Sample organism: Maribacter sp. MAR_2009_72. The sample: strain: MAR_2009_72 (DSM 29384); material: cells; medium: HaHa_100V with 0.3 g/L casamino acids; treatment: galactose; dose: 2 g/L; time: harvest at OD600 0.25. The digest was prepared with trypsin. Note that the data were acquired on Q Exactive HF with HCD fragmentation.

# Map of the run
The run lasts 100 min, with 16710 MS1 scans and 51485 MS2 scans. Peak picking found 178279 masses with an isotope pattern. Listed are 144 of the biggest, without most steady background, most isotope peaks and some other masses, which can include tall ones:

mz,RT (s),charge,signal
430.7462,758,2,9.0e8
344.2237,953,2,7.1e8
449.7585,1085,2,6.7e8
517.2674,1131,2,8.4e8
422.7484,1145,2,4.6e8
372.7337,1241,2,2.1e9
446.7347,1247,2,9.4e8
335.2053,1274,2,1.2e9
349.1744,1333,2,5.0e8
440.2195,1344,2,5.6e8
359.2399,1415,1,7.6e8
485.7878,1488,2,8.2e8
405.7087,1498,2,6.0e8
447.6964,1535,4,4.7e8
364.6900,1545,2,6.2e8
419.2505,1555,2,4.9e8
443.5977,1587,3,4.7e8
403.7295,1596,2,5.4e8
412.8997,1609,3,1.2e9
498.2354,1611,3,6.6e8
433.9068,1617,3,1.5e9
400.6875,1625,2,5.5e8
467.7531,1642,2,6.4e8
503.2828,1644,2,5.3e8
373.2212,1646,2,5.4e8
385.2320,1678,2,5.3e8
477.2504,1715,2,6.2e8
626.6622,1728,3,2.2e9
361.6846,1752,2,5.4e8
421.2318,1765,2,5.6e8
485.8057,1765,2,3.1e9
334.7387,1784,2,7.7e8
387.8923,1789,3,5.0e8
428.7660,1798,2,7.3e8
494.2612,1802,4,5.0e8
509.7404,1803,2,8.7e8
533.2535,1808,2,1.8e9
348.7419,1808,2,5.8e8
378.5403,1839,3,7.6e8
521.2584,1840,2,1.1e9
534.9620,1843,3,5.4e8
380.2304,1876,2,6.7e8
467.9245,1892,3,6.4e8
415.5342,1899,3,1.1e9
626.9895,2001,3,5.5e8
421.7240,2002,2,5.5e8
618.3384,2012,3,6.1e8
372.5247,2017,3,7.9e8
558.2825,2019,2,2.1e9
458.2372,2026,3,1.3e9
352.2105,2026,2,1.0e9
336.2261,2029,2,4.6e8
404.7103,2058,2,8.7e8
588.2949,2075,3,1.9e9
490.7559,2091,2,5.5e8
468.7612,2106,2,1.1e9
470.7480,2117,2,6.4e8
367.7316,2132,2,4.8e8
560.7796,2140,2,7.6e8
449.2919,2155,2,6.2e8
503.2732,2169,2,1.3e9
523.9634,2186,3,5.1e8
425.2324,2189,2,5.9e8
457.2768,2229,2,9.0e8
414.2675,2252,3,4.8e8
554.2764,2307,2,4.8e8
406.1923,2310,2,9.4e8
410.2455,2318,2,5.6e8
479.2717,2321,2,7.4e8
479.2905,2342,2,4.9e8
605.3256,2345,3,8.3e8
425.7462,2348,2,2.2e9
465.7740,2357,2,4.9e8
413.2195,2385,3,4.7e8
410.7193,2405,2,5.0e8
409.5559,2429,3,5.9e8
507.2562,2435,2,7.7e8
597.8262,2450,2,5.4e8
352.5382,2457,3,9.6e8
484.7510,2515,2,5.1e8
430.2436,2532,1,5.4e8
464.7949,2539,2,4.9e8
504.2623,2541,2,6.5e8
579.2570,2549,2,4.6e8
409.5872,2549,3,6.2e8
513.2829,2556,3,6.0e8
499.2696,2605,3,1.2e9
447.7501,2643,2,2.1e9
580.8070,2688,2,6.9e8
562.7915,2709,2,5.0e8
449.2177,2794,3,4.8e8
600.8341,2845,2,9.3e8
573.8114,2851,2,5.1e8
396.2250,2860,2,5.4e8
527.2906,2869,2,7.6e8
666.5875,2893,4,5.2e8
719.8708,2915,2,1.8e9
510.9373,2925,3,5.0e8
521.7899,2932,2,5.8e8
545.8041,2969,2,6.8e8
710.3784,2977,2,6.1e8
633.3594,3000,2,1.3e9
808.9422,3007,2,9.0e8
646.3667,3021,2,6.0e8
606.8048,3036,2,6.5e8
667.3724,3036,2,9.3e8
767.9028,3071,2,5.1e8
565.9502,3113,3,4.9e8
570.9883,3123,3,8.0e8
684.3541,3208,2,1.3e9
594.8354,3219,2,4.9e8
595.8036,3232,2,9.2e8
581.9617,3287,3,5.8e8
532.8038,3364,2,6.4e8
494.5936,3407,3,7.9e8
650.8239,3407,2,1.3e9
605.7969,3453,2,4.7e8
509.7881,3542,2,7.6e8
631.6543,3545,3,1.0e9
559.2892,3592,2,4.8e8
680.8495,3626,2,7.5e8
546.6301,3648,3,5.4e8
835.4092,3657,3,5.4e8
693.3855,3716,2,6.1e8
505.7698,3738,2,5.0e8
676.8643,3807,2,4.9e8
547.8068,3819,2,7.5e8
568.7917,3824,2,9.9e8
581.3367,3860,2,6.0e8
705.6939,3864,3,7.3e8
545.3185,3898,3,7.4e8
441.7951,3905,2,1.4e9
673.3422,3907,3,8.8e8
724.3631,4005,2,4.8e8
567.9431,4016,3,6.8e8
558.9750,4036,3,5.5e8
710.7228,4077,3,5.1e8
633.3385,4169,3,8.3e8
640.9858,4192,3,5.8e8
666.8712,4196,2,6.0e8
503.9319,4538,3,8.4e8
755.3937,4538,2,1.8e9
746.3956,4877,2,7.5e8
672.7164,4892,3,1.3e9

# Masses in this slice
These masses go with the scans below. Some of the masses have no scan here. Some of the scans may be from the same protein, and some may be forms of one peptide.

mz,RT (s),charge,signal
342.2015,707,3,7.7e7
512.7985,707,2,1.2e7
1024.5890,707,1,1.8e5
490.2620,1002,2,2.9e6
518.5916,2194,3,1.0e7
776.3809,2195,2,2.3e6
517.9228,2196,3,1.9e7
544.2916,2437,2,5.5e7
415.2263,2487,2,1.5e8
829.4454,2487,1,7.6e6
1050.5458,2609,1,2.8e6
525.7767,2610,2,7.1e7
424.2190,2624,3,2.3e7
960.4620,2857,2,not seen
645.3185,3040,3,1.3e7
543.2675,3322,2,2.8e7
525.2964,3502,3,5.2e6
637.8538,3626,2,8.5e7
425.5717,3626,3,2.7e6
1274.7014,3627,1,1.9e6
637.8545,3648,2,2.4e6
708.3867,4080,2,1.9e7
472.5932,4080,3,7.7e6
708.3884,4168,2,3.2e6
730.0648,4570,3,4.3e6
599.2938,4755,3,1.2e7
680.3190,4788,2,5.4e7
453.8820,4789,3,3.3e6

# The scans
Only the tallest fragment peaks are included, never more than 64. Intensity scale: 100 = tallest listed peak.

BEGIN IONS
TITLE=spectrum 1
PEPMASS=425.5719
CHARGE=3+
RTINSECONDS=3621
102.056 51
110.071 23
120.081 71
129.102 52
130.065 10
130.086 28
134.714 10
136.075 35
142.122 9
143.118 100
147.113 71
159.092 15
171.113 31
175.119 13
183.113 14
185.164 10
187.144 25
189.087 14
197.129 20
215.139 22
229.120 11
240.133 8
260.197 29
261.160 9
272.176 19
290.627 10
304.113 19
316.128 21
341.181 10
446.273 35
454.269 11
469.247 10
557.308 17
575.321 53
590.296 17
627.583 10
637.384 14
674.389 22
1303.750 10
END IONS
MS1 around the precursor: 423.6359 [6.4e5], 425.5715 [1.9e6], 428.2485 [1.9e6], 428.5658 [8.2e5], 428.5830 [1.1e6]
Interpretation: GLITSEVEWIK (confidence 0.99)
Identified fragments: 102.056 [Imm-E], 129.102 [y1-H2O], 130.086 [y1-NH3], 143.118 [a2], 147.113 [y1], 159.092 [Imm-W], 171.113 [b2], 187.144 [internal IT-CO], 189.087 [internal TS], 197.129 [internal IT-H2O], 215.139 [internal IT], 229.120 [internal EV], 260.197 [y2], 316.128 [internal EW], 446.273 [y3], 454.269 [b5-H2O], 557.308 [y4-H2O], 575.321 [y4], 674.389 [y5]

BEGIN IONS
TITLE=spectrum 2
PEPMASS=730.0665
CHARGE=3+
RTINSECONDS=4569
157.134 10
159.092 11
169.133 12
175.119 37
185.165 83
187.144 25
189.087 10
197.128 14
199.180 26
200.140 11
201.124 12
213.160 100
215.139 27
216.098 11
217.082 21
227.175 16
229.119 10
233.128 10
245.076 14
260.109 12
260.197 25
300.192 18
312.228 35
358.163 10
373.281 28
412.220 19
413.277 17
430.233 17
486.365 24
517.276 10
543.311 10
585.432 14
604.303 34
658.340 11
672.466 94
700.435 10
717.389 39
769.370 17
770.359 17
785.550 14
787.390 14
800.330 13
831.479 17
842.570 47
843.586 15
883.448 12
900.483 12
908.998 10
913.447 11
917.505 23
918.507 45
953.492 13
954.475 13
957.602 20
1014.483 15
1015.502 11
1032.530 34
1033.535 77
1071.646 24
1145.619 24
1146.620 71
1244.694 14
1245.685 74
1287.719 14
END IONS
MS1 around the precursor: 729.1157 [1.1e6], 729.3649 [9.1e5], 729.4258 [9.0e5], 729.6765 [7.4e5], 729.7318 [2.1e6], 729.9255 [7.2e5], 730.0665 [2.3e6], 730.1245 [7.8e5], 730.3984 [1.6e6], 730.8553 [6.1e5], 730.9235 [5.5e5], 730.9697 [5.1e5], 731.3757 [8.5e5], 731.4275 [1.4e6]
Interpretation: LTNTIDELSENDGISVILLK as its M+1 isotope (confidence 0.99)
Identified fragments: 187.144 [y3²⁺], 197.128 [b2-H2O], 215.139 [b2], 260.197 [y2], 300.192 [internal ISV], 358.163 [internal IDE], 373.281 [y3], 412.220 [b4-H2O], 413.277 [y8-NH3²⁺], 430.233 [b4], 486.365 [y4], 543.311 [b5], 585.432 [y5], 658.340 [b6], 672.466 [y6], 769.370 [b7-H2O], 770.359 [b7-NH3], 785.550 [y7], 787.390 [b7], 842.570 [y8], 883.448 [b8-NH3], 957.602 [y9], 1071.646 [y10], 1287.719 [y12]

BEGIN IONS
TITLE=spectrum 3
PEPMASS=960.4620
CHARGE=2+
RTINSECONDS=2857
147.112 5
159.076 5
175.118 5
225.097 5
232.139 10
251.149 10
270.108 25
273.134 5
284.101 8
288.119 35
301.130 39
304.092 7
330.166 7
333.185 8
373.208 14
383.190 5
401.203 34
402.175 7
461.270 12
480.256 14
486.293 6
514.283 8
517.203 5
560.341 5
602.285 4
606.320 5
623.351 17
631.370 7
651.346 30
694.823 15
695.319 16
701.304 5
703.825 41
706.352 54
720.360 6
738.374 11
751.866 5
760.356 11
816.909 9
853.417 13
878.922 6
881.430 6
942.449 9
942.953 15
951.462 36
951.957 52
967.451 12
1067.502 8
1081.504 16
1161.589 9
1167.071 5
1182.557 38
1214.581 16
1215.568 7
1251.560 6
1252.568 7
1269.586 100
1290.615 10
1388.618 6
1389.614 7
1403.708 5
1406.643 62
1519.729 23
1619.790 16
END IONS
Interpretation: ASEILHSTNNFPEFTGR (confidence 0.99)
Identified fragments: 159.076 [b2], 175.118 [y1], 225.097 [internal HS], 232.139 [y2], 251.149 [internal LH], 270.108 [b3-H2O], 288.119 [b3], 330.166 [internal SEI], 333.185 [y3], 373.208 [a4], 383.190 [b4-H2O], 401.203 [b4], 480.256 [y4], 486.293 [a5], 514.283 [b5], 623.351 [a6], 651.346 [b6], 694.823 [y12-H2O²⁺], 695.319 [y12-NH3²⁺], 703.825 [y12²⁺], 706.352 [y6], 720.360 [b7-H2O], 738.374 [b7], 816.909 [y14²⁺], 853.417 [y7], 881.430 [y15²⁺], 951.462 [parent-H2O²⁺], 951.957 [parent-NH3²⁺], 967.451 [y8], 1067.502 [b10], 1081.504 [y9], 1182.557 [y10], 1214.581 [b11], 1251.560 [y11-H2O], 1252.568 [y11-NH3], 1269.586 [y11], 1388.618 [y12-H2O], 1389.614 [y12-NH3], 1406.643 [y12], 1519.729 [y13]

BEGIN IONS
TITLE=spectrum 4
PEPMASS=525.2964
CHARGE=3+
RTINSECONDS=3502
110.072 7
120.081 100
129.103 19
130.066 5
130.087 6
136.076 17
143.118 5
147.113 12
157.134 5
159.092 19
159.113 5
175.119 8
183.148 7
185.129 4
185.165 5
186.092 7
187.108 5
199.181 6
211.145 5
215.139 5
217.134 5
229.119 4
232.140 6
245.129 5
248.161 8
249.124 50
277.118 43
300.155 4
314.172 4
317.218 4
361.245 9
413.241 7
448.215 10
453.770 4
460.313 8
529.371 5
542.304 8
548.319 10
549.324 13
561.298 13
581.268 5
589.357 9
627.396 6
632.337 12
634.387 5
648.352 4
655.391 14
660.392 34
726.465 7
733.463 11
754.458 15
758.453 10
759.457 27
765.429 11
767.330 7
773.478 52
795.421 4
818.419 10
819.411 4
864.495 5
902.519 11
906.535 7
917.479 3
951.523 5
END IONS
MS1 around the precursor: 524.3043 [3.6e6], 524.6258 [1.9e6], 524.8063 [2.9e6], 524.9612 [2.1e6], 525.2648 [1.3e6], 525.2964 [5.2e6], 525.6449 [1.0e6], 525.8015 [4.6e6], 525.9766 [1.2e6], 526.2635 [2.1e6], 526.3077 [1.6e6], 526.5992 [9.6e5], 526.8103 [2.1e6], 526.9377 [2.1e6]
Interpretation: RGQSLIVWAISEGR as its M+2 isotope (confidence 0.99)
Identified fragments: 159.092 [Imm-W], 175.119 [y1], 232.140 [y2], 448.215 [y4], 542.304 [b5], 561.298 [y5], 627.396 [a6], 632.337 [y6], 655.391 [b6], 726.465 [a7], 754.458 [b7], 818.419 [y7], 917.479 [y8]

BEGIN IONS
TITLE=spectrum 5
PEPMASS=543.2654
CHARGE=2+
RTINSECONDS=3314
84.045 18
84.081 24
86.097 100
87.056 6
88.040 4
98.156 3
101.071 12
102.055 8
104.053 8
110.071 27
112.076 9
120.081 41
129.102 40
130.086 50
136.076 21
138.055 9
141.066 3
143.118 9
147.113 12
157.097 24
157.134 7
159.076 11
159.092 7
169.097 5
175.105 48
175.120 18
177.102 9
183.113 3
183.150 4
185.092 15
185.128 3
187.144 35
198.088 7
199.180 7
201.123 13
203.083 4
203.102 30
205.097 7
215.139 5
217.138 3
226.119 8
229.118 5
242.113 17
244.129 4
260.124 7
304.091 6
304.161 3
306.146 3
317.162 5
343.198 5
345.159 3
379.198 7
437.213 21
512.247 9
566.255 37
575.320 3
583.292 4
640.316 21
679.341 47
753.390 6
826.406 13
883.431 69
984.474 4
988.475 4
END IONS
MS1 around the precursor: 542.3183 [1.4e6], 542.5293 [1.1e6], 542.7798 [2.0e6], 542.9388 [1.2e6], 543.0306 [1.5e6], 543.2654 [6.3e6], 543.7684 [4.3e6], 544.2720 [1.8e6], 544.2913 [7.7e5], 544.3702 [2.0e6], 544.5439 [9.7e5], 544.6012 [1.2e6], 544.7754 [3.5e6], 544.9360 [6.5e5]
Interpretation: TTGFLEFDR (confidence 0.99)
Identified fragments: 84.045 [Imm-E-H2O], 86.097 [Imm-L/I], 88.040 [Imm-D], 102.055 [Imm-E], 120.081 [Imm-F], 141.066 [internal TG-H2O], 159.076 [internal TG], 175.105 [a2], 175.120 [y1], 177.102 [internal GF-CO], 185.092 [b2-H2O], 203.102 [b2], 205.097 [internal GF], 242.113 [b3-H2O], 260.124 [b3], 306.146 [internal TGF], 437.213 [y3], 566.255 [y4], 679.341 [y5], 826.406 [y6], 883.431 [y7], 984.474 [y8]

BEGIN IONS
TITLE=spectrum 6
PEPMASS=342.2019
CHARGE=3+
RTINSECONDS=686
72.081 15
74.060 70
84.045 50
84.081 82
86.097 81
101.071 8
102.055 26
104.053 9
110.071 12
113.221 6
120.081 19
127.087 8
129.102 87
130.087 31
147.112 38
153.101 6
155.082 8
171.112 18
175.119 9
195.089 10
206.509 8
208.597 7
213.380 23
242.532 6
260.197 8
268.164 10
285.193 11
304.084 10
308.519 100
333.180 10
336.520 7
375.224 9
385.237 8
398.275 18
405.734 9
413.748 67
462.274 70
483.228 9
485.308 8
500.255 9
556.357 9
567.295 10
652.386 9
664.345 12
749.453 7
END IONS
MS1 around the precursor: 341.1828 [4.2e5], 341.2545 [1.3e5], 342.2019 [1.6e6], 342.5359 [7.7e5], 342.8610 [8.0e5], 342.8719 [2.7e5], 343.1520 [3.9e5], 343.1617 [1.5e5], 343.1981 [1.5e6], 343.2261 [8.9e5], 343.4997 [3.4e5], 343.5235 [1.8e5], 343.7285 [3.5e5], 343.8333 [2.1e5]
Interpretation: TPGQRPQLK (confidence 0.99)
Identified fragments: 74.060 [y1²⁺], 84.045 [Imm-Q-NH3], 84.081 [Imm-K-NH3], 86.097 [Imm-L/I], 101.071 [Imm-Q], 129.102 [y1-H2O], 130.087 [y1-NH3], 147.112 [y1], 171.112 [a2], 260.197 [y2], 308.519 [y8³⁺], 385.237 [y6²⁺], 413.748 [y7²⁺], 462.274 [y8²⁺], 485.308 [y4]

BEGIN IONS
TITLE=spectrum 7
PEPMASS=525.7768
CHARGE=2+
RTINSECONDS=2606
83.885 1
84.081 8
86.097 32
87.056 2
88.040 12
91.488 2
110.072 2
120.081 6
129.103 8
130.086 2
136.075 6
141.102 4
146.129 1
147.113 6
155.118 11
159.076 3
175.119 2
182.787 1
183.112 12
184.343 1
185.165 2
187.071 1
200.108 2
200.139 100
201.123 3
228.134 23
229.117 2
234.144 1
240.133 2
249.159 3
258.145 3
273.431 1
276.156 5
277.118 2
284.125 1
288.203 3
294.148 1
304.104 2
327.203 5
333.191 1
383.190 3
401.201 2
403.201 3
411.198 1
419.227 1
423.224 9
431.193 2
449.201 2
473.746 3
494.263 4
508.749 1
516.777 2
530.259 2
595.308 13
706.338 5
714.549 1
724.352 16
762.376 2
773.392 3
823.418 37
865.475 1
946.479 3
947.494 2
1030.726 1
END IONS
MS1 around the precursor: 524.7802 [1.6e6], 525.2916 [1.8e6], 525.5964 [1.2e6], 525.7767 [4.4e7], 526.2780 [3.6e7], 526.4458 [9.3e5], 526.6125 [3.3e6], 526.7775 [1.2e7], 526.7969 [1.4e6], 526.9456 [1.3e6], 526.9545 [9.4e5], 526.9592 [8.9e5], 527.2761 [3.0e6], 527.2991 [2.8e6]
Interpretation: NIVETAFEK (confidence 0.99)
Identified fragments: 84.081 [Imm-K-NH3], 86.097 [Imm-L/I], 87.056 [a1], 120.081 [Imm-F], 129.103 [y1-H2O], 130.086 [y1-NH3], 147.113 [y1], 200.139 [a2], 201.123 [internal VE-CO], 228.134 [b2], 229.117 [internal VE], 258.145 [y2-H2O], 276.156 [y2], 277.118 [internal FE], 327.203 [b3], 401.201 [internal VETA], 423.224 [y3], 449.201 [internal ETAF], 494.263 [y4], 516.777 [parent-H2O²⁺], 595.308 [y5], 706.338 [y6-H2O], 724.352 [y6], 823.418 [y7]

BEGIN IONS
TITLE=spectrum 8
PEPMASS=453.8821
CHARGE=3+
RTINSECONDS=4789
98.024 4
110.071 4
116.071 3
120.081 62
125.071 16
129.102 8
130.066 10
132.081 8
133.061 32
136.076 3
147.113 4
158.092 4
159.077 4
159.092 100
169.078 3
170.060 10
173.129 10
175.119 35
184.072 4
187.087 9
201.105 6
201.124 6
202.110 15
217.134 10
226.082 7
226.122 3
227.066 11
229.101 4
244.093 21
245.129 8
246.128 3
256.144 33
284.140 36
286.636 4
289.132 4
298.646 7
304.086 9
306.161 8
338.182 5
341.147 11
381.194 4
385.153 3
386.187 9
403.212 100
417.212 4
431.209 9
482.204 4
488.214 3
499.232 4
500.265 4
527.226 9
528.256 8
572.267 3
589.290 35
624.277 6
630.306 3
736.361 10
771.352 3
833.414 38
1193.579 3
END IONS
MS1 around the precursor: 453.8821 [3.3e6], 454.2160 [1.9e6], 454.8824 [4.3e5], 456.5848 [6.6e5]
Interpretation: DQPWPFWPMR (confidence 0.99)
Identified fragments: 120.081 [Imm-F], 158.092 [y1-NH3], 159.092 [Imm-W], 175.119 [y1], 201.105 [internal PM-CO], 202.110 [y3²⁺], 217.134 [internal PF-CO], 226.082 [b2-H2O], 227.066 [b2-NH3], 229.101 [internal PM], 244.093 [b2], 245.129 [internal PF], 256.144 [internal PW-CO], 284.140 [internal PW], 286.636 [y4-NH3²⁺], 289.132 [y2-NH3], 306.161 [y2], 341.147 [b3], 381.194 [internal PWP], 386.187 [y3-NH3], 403.212 [y3], 417.212 [y6²⁺], 431.209 [internal WPF], 499.232 [a4], 527.226 [b4], 572.267 [y4-NH3], 589.290 [y4], 624.277 [b5], 736.361 [y5], 771.352 [b6], 833.414 [y6]

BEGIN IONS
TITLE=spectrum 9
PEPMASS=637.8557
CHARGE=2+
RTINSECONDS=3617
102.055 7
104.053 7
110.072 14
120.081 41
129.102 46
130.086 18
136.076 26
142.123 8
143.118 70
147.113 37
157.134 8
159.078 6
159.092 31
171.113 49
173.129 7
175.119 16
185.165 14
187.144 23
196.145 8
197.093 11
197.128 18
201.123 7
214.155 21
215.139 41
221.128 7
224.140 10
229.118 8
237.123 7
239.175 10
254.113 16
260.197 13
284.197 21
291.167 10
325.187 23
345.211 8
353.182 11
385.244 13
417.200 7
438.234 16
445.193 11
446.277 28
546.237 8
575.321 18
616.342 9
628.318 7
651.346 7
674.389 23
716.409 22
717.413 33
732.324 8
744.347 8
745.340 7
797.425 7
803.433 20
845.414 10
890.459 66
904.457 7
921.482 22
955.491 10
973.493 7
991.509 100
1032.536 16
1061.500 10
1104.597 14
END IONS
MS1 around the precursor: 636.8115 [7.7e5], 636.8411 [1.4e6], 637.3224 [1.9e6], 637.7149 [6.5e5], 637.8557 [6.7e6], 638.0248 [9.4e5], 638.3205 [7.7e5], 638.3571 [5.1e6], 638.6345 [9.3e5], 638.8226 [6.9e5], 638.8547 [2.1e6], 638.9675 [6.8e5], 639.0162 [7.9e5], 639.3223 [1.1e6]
The same neutral mass as scan 1, at another charge and at about the same time. Recurring here: scan 1's b2, y1, y2, y3, y4 and y5.
Interpretation: GLITSEVEWIK (confidence 0.99)
Identified fragments: 102.055 [Imm-E], 129.102 [y1-H2O], 130.086 [y1-NH3], 143.118 [a2], 147.113 [y1], 159.092 [Imm-W], 171.113 [b2], 187.144 [internal IT-CO], 197.128 [internal IT-H2O], 201.123 [internal EV-CO], 215.139 [internal IT], 229.118 [internal EV], 260.197 [y2], 284.197 [b3], 385.244 [b4], 417.200 [internal TSEV], 445.193 [internal SEVE], 446.277 [y3], 575.321 [y4], 674.389 [y5], 803.433 [y6], 890.459 [y7], 973.493 [y8-H2O], 991.509 [y8], 1104.597 [y9]

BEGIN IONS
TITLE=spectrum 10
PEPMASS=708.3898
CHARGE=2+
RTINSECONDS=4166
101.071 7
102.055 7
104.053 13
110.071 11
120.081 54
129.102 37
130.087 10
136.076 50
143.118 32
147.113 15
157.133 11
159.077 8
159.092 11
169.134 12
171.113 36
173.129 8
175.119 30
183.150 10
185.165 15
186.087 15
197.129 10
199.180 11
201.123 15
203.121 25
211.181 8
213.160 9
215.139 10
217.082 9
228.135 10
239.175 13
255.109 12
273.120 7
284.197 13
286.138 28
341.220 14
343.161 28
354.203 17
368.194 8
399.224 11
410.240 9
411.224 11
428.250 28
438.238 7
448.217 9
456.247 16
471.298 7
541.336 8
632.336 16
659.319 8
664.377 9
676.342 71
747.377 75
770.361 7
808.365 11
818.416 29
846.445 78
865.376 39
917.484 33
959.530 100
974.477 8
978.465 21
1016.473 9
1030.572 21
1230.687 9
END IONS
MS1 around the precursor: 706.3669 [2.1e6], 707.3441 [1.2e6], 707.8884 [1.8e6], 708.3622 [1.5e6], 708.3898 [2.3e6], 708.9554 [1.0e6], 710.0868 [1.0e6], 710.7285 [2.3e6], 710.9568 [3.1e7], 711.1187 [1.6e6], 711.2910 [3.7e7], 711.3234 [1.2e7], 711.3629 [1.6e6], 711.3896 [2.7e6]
Interpretation: GQSLIVWAISEGR (confidence 0.90)
Identified fragments: 101.071 [Imm-Q], 102.055 [Imm-E], 159.092 [Imm-W], 175.119 [y1], 186.087 [b2], 255.109 [b3-H2O], 273.120 [b3], 368.194 [b4-H2O], 448.217 [y4], 632.336 [y6], 818.416 [y7], 917.484 [y8], 1030.572 [y9], 1230.687 [y11]

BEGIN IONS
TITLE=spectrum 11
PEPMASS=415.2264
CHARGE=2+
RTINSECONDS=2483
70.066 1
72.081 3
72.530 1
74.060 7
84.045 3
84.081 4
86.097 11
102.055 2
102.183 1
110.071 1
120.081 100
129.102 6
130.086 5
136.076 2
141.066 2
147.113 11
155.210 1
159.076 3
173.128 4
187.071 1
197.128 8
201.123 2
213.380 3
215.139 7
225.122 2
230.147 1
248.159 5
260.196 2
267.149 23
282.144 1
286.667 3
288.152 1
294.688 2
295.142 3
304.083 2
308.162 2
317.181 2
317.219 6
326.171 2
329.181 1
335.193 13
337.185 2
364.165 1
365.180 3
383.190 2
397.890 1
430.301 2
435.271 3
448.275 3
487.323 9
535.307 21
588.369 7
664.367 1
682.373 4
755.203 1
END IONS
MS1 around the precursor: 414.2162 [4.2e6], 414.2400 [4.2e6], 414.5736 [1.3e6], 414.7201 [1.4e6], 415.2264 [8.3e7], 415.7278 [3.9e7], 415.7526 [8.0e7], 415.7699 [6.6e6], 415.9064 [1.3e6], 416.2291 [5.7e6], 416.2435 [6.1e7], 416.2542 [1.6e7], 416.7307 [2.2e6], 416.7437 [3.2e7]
Interpretation: FFSISTK (confidence 0.99)
Identified fragments: 74.060 [Imm-T], 84.081 [Imm-K-NH3], 86.097 [Imm-L/I], 120.081 [Imm-F], 129.102 [y1-H2O], 130.086 [y1-NH3], 147.113 [y1], 173.128 [internal SI-CO], 201.123 [internal SI], 230.147 [y2-H2O], 248.159 [y2], 267.149 [a2], 288.152 [internal SIS], 295.142 [b2], 317.181 [y3-H2O], 335.193 [y3], 364.165 [b3-H2O], 448.275 [y4], 535.307 [y5], 664.367 [y6-H2O], 682.373 [y6]

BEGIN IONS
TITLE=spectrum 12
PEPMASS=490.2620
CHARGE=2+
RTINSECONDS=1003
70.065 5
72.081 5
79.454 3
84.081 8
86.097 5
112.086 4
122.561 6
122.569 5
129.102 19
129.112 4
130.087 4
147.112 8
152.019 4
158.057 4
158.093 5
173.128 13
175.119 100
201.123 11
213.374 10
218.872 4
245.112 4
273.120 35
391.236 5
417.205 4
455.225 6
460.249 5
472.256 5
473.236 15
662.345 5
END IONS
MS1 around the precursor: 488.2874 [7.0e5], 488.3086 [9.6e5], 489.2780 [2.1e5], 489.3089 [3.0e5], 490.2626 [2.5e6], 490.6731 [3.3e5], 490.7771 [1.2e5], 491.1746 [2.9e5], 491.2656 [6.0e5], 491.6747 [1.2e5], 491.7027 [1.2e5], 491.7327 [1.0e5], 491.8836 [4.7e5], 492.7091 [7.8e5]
Interpretation: no peptide assigned

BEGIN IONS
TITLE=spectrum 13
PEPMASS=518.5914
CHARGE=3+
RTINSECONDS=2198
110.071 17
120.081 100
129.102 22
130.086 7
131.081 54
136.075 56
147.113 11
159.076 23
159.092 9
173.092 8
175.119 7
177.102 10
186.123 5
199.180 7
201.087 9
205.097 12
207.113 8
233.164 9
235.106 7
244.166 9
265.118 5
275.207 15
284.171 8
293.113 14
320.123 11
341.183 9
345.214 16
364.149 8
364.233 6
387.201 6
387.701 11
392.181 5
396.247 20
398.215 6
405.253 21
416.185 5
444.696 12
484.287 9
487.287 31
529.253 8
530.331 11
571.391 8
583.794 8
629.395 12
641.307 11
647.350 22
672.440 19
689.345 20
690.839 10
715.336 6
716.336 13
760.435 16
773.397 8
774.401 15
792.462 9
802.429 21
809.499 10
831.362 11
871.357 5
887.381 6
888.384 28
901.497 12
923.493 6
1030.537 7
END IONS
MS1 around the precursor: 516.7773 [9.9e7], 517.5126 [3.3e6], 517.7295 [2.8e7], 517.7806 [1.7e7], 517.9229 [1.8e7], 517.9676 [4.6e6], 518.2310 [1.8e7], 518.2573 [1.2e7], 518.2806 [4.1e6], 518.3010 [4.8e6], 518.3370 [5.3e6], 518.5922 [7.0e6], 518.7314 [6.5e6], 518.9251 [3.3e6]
Interpretation: SAEAYEVLSDPDKK as its M+2 isotope (confidence 0.99)
Identified fragments: 129.102 [y1-H2O], 130.086 [y1-NH3], 131.081 [a2], 136.075 [Imm-Y], 147.113 [y1], 159.076 [b2], 275.207 [y2], 341.183 [internal PDK], 364.149 [internal EAY], 392.181 [internal YEV], 487.287 [y4], 689.345 [y6], 802.429 [y7], 901.497 [y8], 1030.537 [y9]

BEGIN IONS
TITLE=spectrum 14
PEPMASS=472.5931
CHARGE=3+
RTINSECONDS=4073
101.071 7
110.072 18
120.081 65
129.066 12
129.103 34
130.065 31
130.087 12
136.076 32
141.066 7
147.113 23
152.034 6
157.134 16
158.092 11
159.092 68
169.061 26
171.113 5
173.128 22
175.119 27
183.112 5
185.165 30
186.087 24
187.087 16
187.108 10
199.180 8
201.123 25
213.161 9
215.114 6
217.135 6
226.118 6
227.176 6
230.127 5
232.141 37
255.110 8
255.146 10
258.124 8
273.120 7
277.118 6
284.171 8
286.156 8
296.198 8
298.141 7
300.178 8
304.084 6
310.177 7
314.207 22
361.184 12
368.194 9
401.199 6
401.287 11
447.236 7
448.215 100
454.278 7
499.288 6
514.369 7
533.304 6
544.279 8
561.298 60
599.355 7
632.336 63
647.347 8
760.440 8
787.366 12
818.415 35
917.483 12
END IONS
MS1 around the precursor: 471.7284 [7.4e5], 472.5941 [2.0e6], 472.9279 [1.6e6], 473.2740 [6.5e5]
The same neutral mass as scan 10, at another charge, but 2 min earlier. Shared peaks include scan 10's b2, b3, y1, y4, y6, y7 and y8.
Interpretation: GQSLIVWAISEGR (confidence 0.99)
Identified fragments: 101.071 [Imm-Q], 158.092 [a2], 159.092 [Imm-W], 169.061 [b2-NH3], 173.128 [internal SL-CO], 175.119 [y1], 183.112 [internal SL-H2O], 185.165 [internal IV-CO], 186.087 [b2], 199.180 [internal LI-CO], 201.123 [internal SL], 213.161 [internal IV], 215.114 [y2-NH3], 227.176 [internal LI], 230.127 [internal WA-CO], 232.141 [y2], 255.110 [b3-H2O], 258.124 [internal WA], 273.120 [b3], 286.156 [internal VW], 296.198 [internal SLI-H2O], 314.207 [internal SLI], 361.184 [y3], 368.194 [b4-H2O], 401.199 [y7-NH3²⁺], 448.215 [y4], 499.288 [b5], 544.279 [y5-NH3], 561.298 [y5], 632.336 [y6], 818.415 [y7], 917.483 [y8]

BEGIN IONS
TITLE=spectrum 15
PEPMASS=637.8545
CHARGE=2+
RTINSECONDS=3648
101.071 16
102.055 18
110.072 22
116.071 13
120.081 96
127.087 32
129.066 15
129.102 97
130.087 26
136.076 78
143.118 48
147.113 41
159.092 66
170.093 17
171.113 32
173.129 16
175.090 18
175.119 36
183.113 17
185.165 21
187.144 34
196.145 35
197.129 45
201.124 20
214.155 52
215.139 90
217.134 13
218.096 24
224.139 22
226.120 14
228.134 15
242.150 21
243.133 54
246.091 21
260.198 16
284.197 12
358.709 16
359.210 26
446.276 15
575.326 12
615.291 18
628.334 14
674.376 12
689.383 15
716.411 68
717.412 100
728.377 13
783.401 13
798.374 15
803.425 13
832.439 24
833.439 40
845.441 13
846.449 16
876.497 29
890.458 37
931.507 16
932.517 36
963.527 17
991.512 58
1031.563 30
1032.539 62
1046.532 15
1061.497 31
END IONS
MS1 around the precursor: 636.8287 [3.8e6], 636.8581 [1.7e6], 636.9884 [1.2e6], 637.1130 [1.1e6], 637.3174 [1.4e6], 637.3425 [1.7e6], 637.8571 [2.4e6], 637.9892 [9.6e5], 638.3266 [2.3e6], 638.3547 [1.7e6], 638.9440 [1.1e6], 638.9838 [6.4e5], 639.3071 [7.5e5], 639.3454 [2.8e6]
Same neutral mass as scan 1, at another charge and at about the same time. Recurring here: scan 1's b2, y1, y2, y3 and y4.
Interpretation: GLITSEVEWIK (confidence 0.99)
Identified fragments: 102.055 [Imm-E], 129.102 [y1-H2O], 130.087 [y1-NH3], 143.118 [a2], 147.113 [y1], 159.092 [Imm-W], 171.113 [b2], 260.198 [y2], 284.197 [b3], 446.276 [y3], 575.326 [y4], 803.425 [y6], 890.458 [y7], 991.512 [y8]

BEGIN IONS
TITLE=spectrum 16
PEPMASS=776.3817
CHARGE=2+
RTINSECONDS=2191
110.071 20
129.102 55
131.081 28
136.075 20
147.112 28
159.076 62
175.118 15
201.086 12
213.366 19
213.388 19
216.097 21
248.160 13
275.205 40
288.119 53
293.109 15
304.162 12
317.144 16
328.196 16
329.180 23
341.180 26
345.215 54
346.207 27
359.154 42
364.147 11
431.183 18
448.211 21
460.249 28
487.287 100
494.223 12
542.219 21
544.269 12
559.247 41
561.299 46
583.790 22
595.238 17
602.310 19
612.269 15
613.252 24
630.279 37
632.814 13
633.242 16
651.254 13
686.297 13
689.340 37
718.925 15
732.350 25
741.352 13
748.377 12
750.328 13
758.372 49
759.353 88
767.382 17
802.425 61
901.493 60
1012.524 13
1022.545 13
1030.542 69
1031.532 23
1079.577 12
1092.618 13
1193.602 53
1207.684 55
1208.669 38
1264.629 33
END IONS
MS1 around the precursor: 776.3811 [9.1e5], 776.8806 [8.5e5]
Interpretation: SAEAYEVLSDPDKK (confidence 0.99)
Identified fragments: 129.102 [y1-H2O], 131.081 [a2], 136.075 [Imm-Y], 147.112 [y1], 159.076 [b2], 201.086 [internal AE], 275.205 [y2], 288.119 [b3], 293.109 [internal YE], 341.180 [internal PDK], 359.154 [b4], 364.147 [internal EAY], 487.287 [y4], 602.310 [y5], 632.814 [y11²⁺], 633.242 [b6-H2O], 651.254 [b6], 689.340 [y6], 750.328 [b7], 767.382 [parent-H2O²⁺], 802.425 [y7], 901.493 [y8], 1012.524 [y9-H2O], 1030.542 [y9], 1193.602 [y10], 1264.629 [y11]

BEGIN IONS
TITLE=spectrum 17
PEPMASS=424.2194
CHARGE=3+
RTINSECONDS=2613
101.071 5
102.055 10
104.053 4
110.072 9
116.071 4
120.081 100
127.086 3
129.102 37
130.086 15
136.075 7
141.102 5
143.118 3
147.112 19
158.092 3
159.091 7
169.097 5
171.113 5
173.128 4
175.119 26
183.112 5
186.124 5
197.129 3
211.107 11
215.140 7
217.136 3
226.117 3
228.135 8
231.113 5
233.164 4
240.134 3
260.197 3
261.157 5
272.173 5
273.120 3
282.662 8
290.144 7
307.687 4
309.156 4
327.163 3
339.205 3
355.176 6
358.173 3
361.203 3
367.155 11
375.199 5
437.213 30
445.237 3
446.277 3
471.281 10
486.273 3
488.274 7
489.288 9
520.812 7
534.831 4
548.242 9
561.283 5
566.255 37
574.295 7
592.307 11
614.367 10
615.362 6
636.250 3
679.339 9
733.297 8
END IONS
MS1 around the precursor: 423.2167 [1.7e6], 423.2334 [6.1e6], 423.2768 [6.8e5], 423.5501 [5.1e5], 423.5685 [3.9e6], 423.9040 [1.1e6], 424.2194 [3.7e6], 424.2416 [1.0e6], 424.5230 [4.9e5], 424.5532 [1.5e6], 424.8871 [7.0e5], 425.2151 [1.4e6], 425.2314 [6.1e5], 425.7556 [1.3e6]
Against scan 5, the neutral mass is about 185.12 Da heavier. Shared peaks include scan 5's y1, y3, y4 and y5. Shifted by that mass: scan 5's b3 to 445.237 (b5 here).
Interpretation: GKTTGFLEFDR (confidence 0.99)
Identified fragments: 102.055 [Imm-E], 120.081 [Imm-F], 158.092 [y1-NH3], 169.097 [b2-NH3], 175.119 [y1], 186.124 [b2], 233.164 [internal FL-CO], 261.157 [internal FL], 273.120 [y2-NH3], 290.144 [y2], 437.213 [y3], 445.237 [b5], 548.242 [y4-H2O], 566.255 [y4], 574.295 [b6-H2O], 592.307 [b6], 679.339 [y5]

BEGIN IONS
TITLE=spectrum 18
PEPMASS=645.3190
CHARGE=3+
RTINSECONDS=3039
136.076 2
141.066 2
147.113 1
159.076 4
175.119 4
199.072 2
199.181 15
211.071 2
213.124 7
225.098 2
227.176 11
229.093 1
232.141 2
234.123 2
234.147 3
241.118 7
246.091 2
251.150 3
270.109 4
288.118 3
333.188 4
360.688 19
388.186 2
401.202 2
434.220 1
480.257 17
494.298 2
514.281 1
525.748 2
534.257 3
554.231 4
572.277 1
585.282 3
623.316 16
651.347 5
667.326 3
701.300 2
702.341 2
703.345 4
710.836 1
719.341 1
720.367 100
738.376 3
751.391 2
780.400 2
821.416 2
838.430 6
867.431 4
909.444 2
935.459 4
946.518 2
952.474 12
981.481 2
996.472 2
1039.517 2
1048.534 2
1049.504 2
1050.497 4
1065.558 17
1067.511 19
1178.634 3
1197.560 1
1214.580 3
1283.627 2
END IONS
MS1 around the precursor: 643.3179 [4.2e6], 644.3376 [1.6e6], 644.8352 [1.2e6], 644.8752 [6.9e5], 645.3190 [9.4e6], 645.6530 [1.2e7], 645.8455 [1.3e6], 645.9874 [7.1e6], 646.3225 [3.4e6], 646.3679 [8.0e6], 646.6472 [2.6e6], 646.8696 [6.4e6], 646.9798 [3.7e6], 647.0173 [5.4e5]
Against scan 3, this peptide measures about 14.03 Da heavier. Shared peaks include scan 3's b6, b7, b10, b11, y1, y2, y3 and y4. Moved by the same mass, divided by the ion's charge: that scan's y6 to 720.367, y7 to 867.431, y8 to 981.481, y12²⁺ to 710.836.
Interpretation: ASEILHSTNNFPE(me)FTGR (confidence 0.90)
Identified fragments: 141.066 [b2-H2O], 159.076 [b2], 175.119 [y1], 199.181 [internal IL-CO], 213.124 [internal PE(me)-CO], 225.098 [internal HS], 227.176 [internal IL], 229.093 [internal NN], 232.141 [y2], 241.118 [internal PE(me)], 251.150 [internal LH], 270.109 [b3-H2O], 288.118 [b3], 333.188 [y3], 360.688 [y6²⁺], 388.186 [internal FPE(me)], 401.202 [b4], 434.220 [y7²⁺], 480.257 [y4], 514.281 [b5], 525.748 [b10-NH3²⁺], 534.257 [b10²⁺], 623.316 [y5], 651.347 [b6], 703.345 [y6-NH3], 710.836 [y12²⁺], 719.341 [b13-NH3²⁺], 720.367 [y6], 738.376 [b7], 821.416 [b8-H2O], 867.431 [y7], 935.459 [b9-H2O], 981.481 [y8], 1039.517 [a10], 1049.504 [b10-H2O], 1050.497 [b10-NH3], 1067.511 [b10], 1197.560 [b11-NH3], 1214.580 [b11]

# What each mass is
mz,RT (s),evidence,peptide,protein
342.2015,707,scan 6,TPGQRPQLK,Glutamate synthase (NADH) small subunit (A0A1H4JN48)
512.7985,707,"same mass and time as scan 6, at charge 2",TPGQRPQLK,Glutamate synthase (NADH) small subunit (A0A1H4JN48)
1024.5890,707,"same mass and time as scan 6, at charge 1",TPGQRPQLK,Glutamate synthase (NADH) small subunit (A0A1H4JN48)
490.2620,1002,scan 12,not assigned,-
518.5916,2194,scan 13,SAEAYEVLSDPDKK as its M+2 isotope,-
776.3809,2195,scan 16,SAEAYEVLSDPDKK,-
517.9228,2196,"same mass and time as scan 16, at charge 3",SAEAYEVLSDPDKK,-
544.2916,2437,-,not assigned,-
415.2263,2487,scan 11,FFSISTK,Glutamate synthase (NADH) small subunit (A0A1H4JN48)
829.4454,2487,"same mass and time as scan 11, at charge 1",FFSISTK,Glutamate synthase (NADH) small subunit (A0A1H4JN48)
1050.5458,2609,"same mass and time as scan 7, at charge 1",NIVETAFEK,Glutamate synthase (NADH) small subunit (A0A1H4JN48)
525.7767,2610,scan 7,NIVETAFEK,Glutamate synthase (NADH) small subunit (A0A1H4JN48)
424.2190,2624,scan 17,GKTTGFLEFDR,Glutamate synthase (NADH) small subunit (A0A1H4JN48)
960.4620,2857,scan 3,ASEILHSTNNFPEFTGR,a variant or close relative of Glutamate synthase (NADH) small subunit (A0A1H4JN48)
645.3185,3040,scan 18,ASEILHSTNNFPE(me)FTGR,a variant or close relative of Glutamate synthase (NADH) small subunit (A0A1H4JN48)
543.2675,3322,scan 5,TTGFLEFDR,Glutamate synthase (NADH) small subunit (A0A1H4JN48)
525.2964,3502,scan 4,RGQSLIVWAISEGR as its M+2 isotope,Glutamate synthase (NADH) small subunit (A0A1H4JN48)
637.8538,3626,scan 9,GLITSEVEWIK,Glutamate synthase (NADH) small subunit (A0A1H4JN48)
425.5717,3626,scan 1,GLITSEVEWIK,Glutamate synthase (NADH) small subunit (A0A1H4JN48)
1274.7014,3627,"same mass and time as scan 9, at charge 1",GLITSEVEWIK,Glutamate synthase (NADH) small subunit (A0A1H4JN48)
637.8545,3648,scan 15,GLITSEVEWIK,Glutamate synthase (NADH) small subunit (A0A1H4JN48)
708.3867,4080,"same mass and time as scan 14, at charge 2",GQSLIVWAISEGR,Glutamate synthase (NADH) small subunit (A0A1H4JN48)
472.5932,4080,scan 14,GQSLIVWAISEGR,Glutamate synthase (NADH) small subunit (A0A1H4JN48)
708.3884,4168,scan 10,GQSLIVWAISEGR,Glutamate synthase (NADH) small subunit (A0A1H4JN48)
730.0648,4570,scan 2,LTNTIDELSENDGISVILLK as its M+1 isotope,-
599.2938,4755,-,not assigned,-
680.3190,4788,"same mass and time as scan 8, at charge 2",DQPWPFWPMR,a variant or close relative of Glutamate synthase (NADH) small subunit (A0A1H4JN48)
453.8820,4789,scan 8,DQPWPFWPMR,a variant or close relative of Glutamate synthase (NADH) small subunit (A0A1H4JN48)

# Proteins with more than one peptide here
- Scans 1, 3, 4, 5, 6, 7, 8, 9, 10, 11, 14, 15, 17 and 18: 10 peptides of Glutamate synthase (NADH) small subunit (SAMN05192540_0468, A0A1H4JN48, Maribacter dokdonensis) or of its close relatives.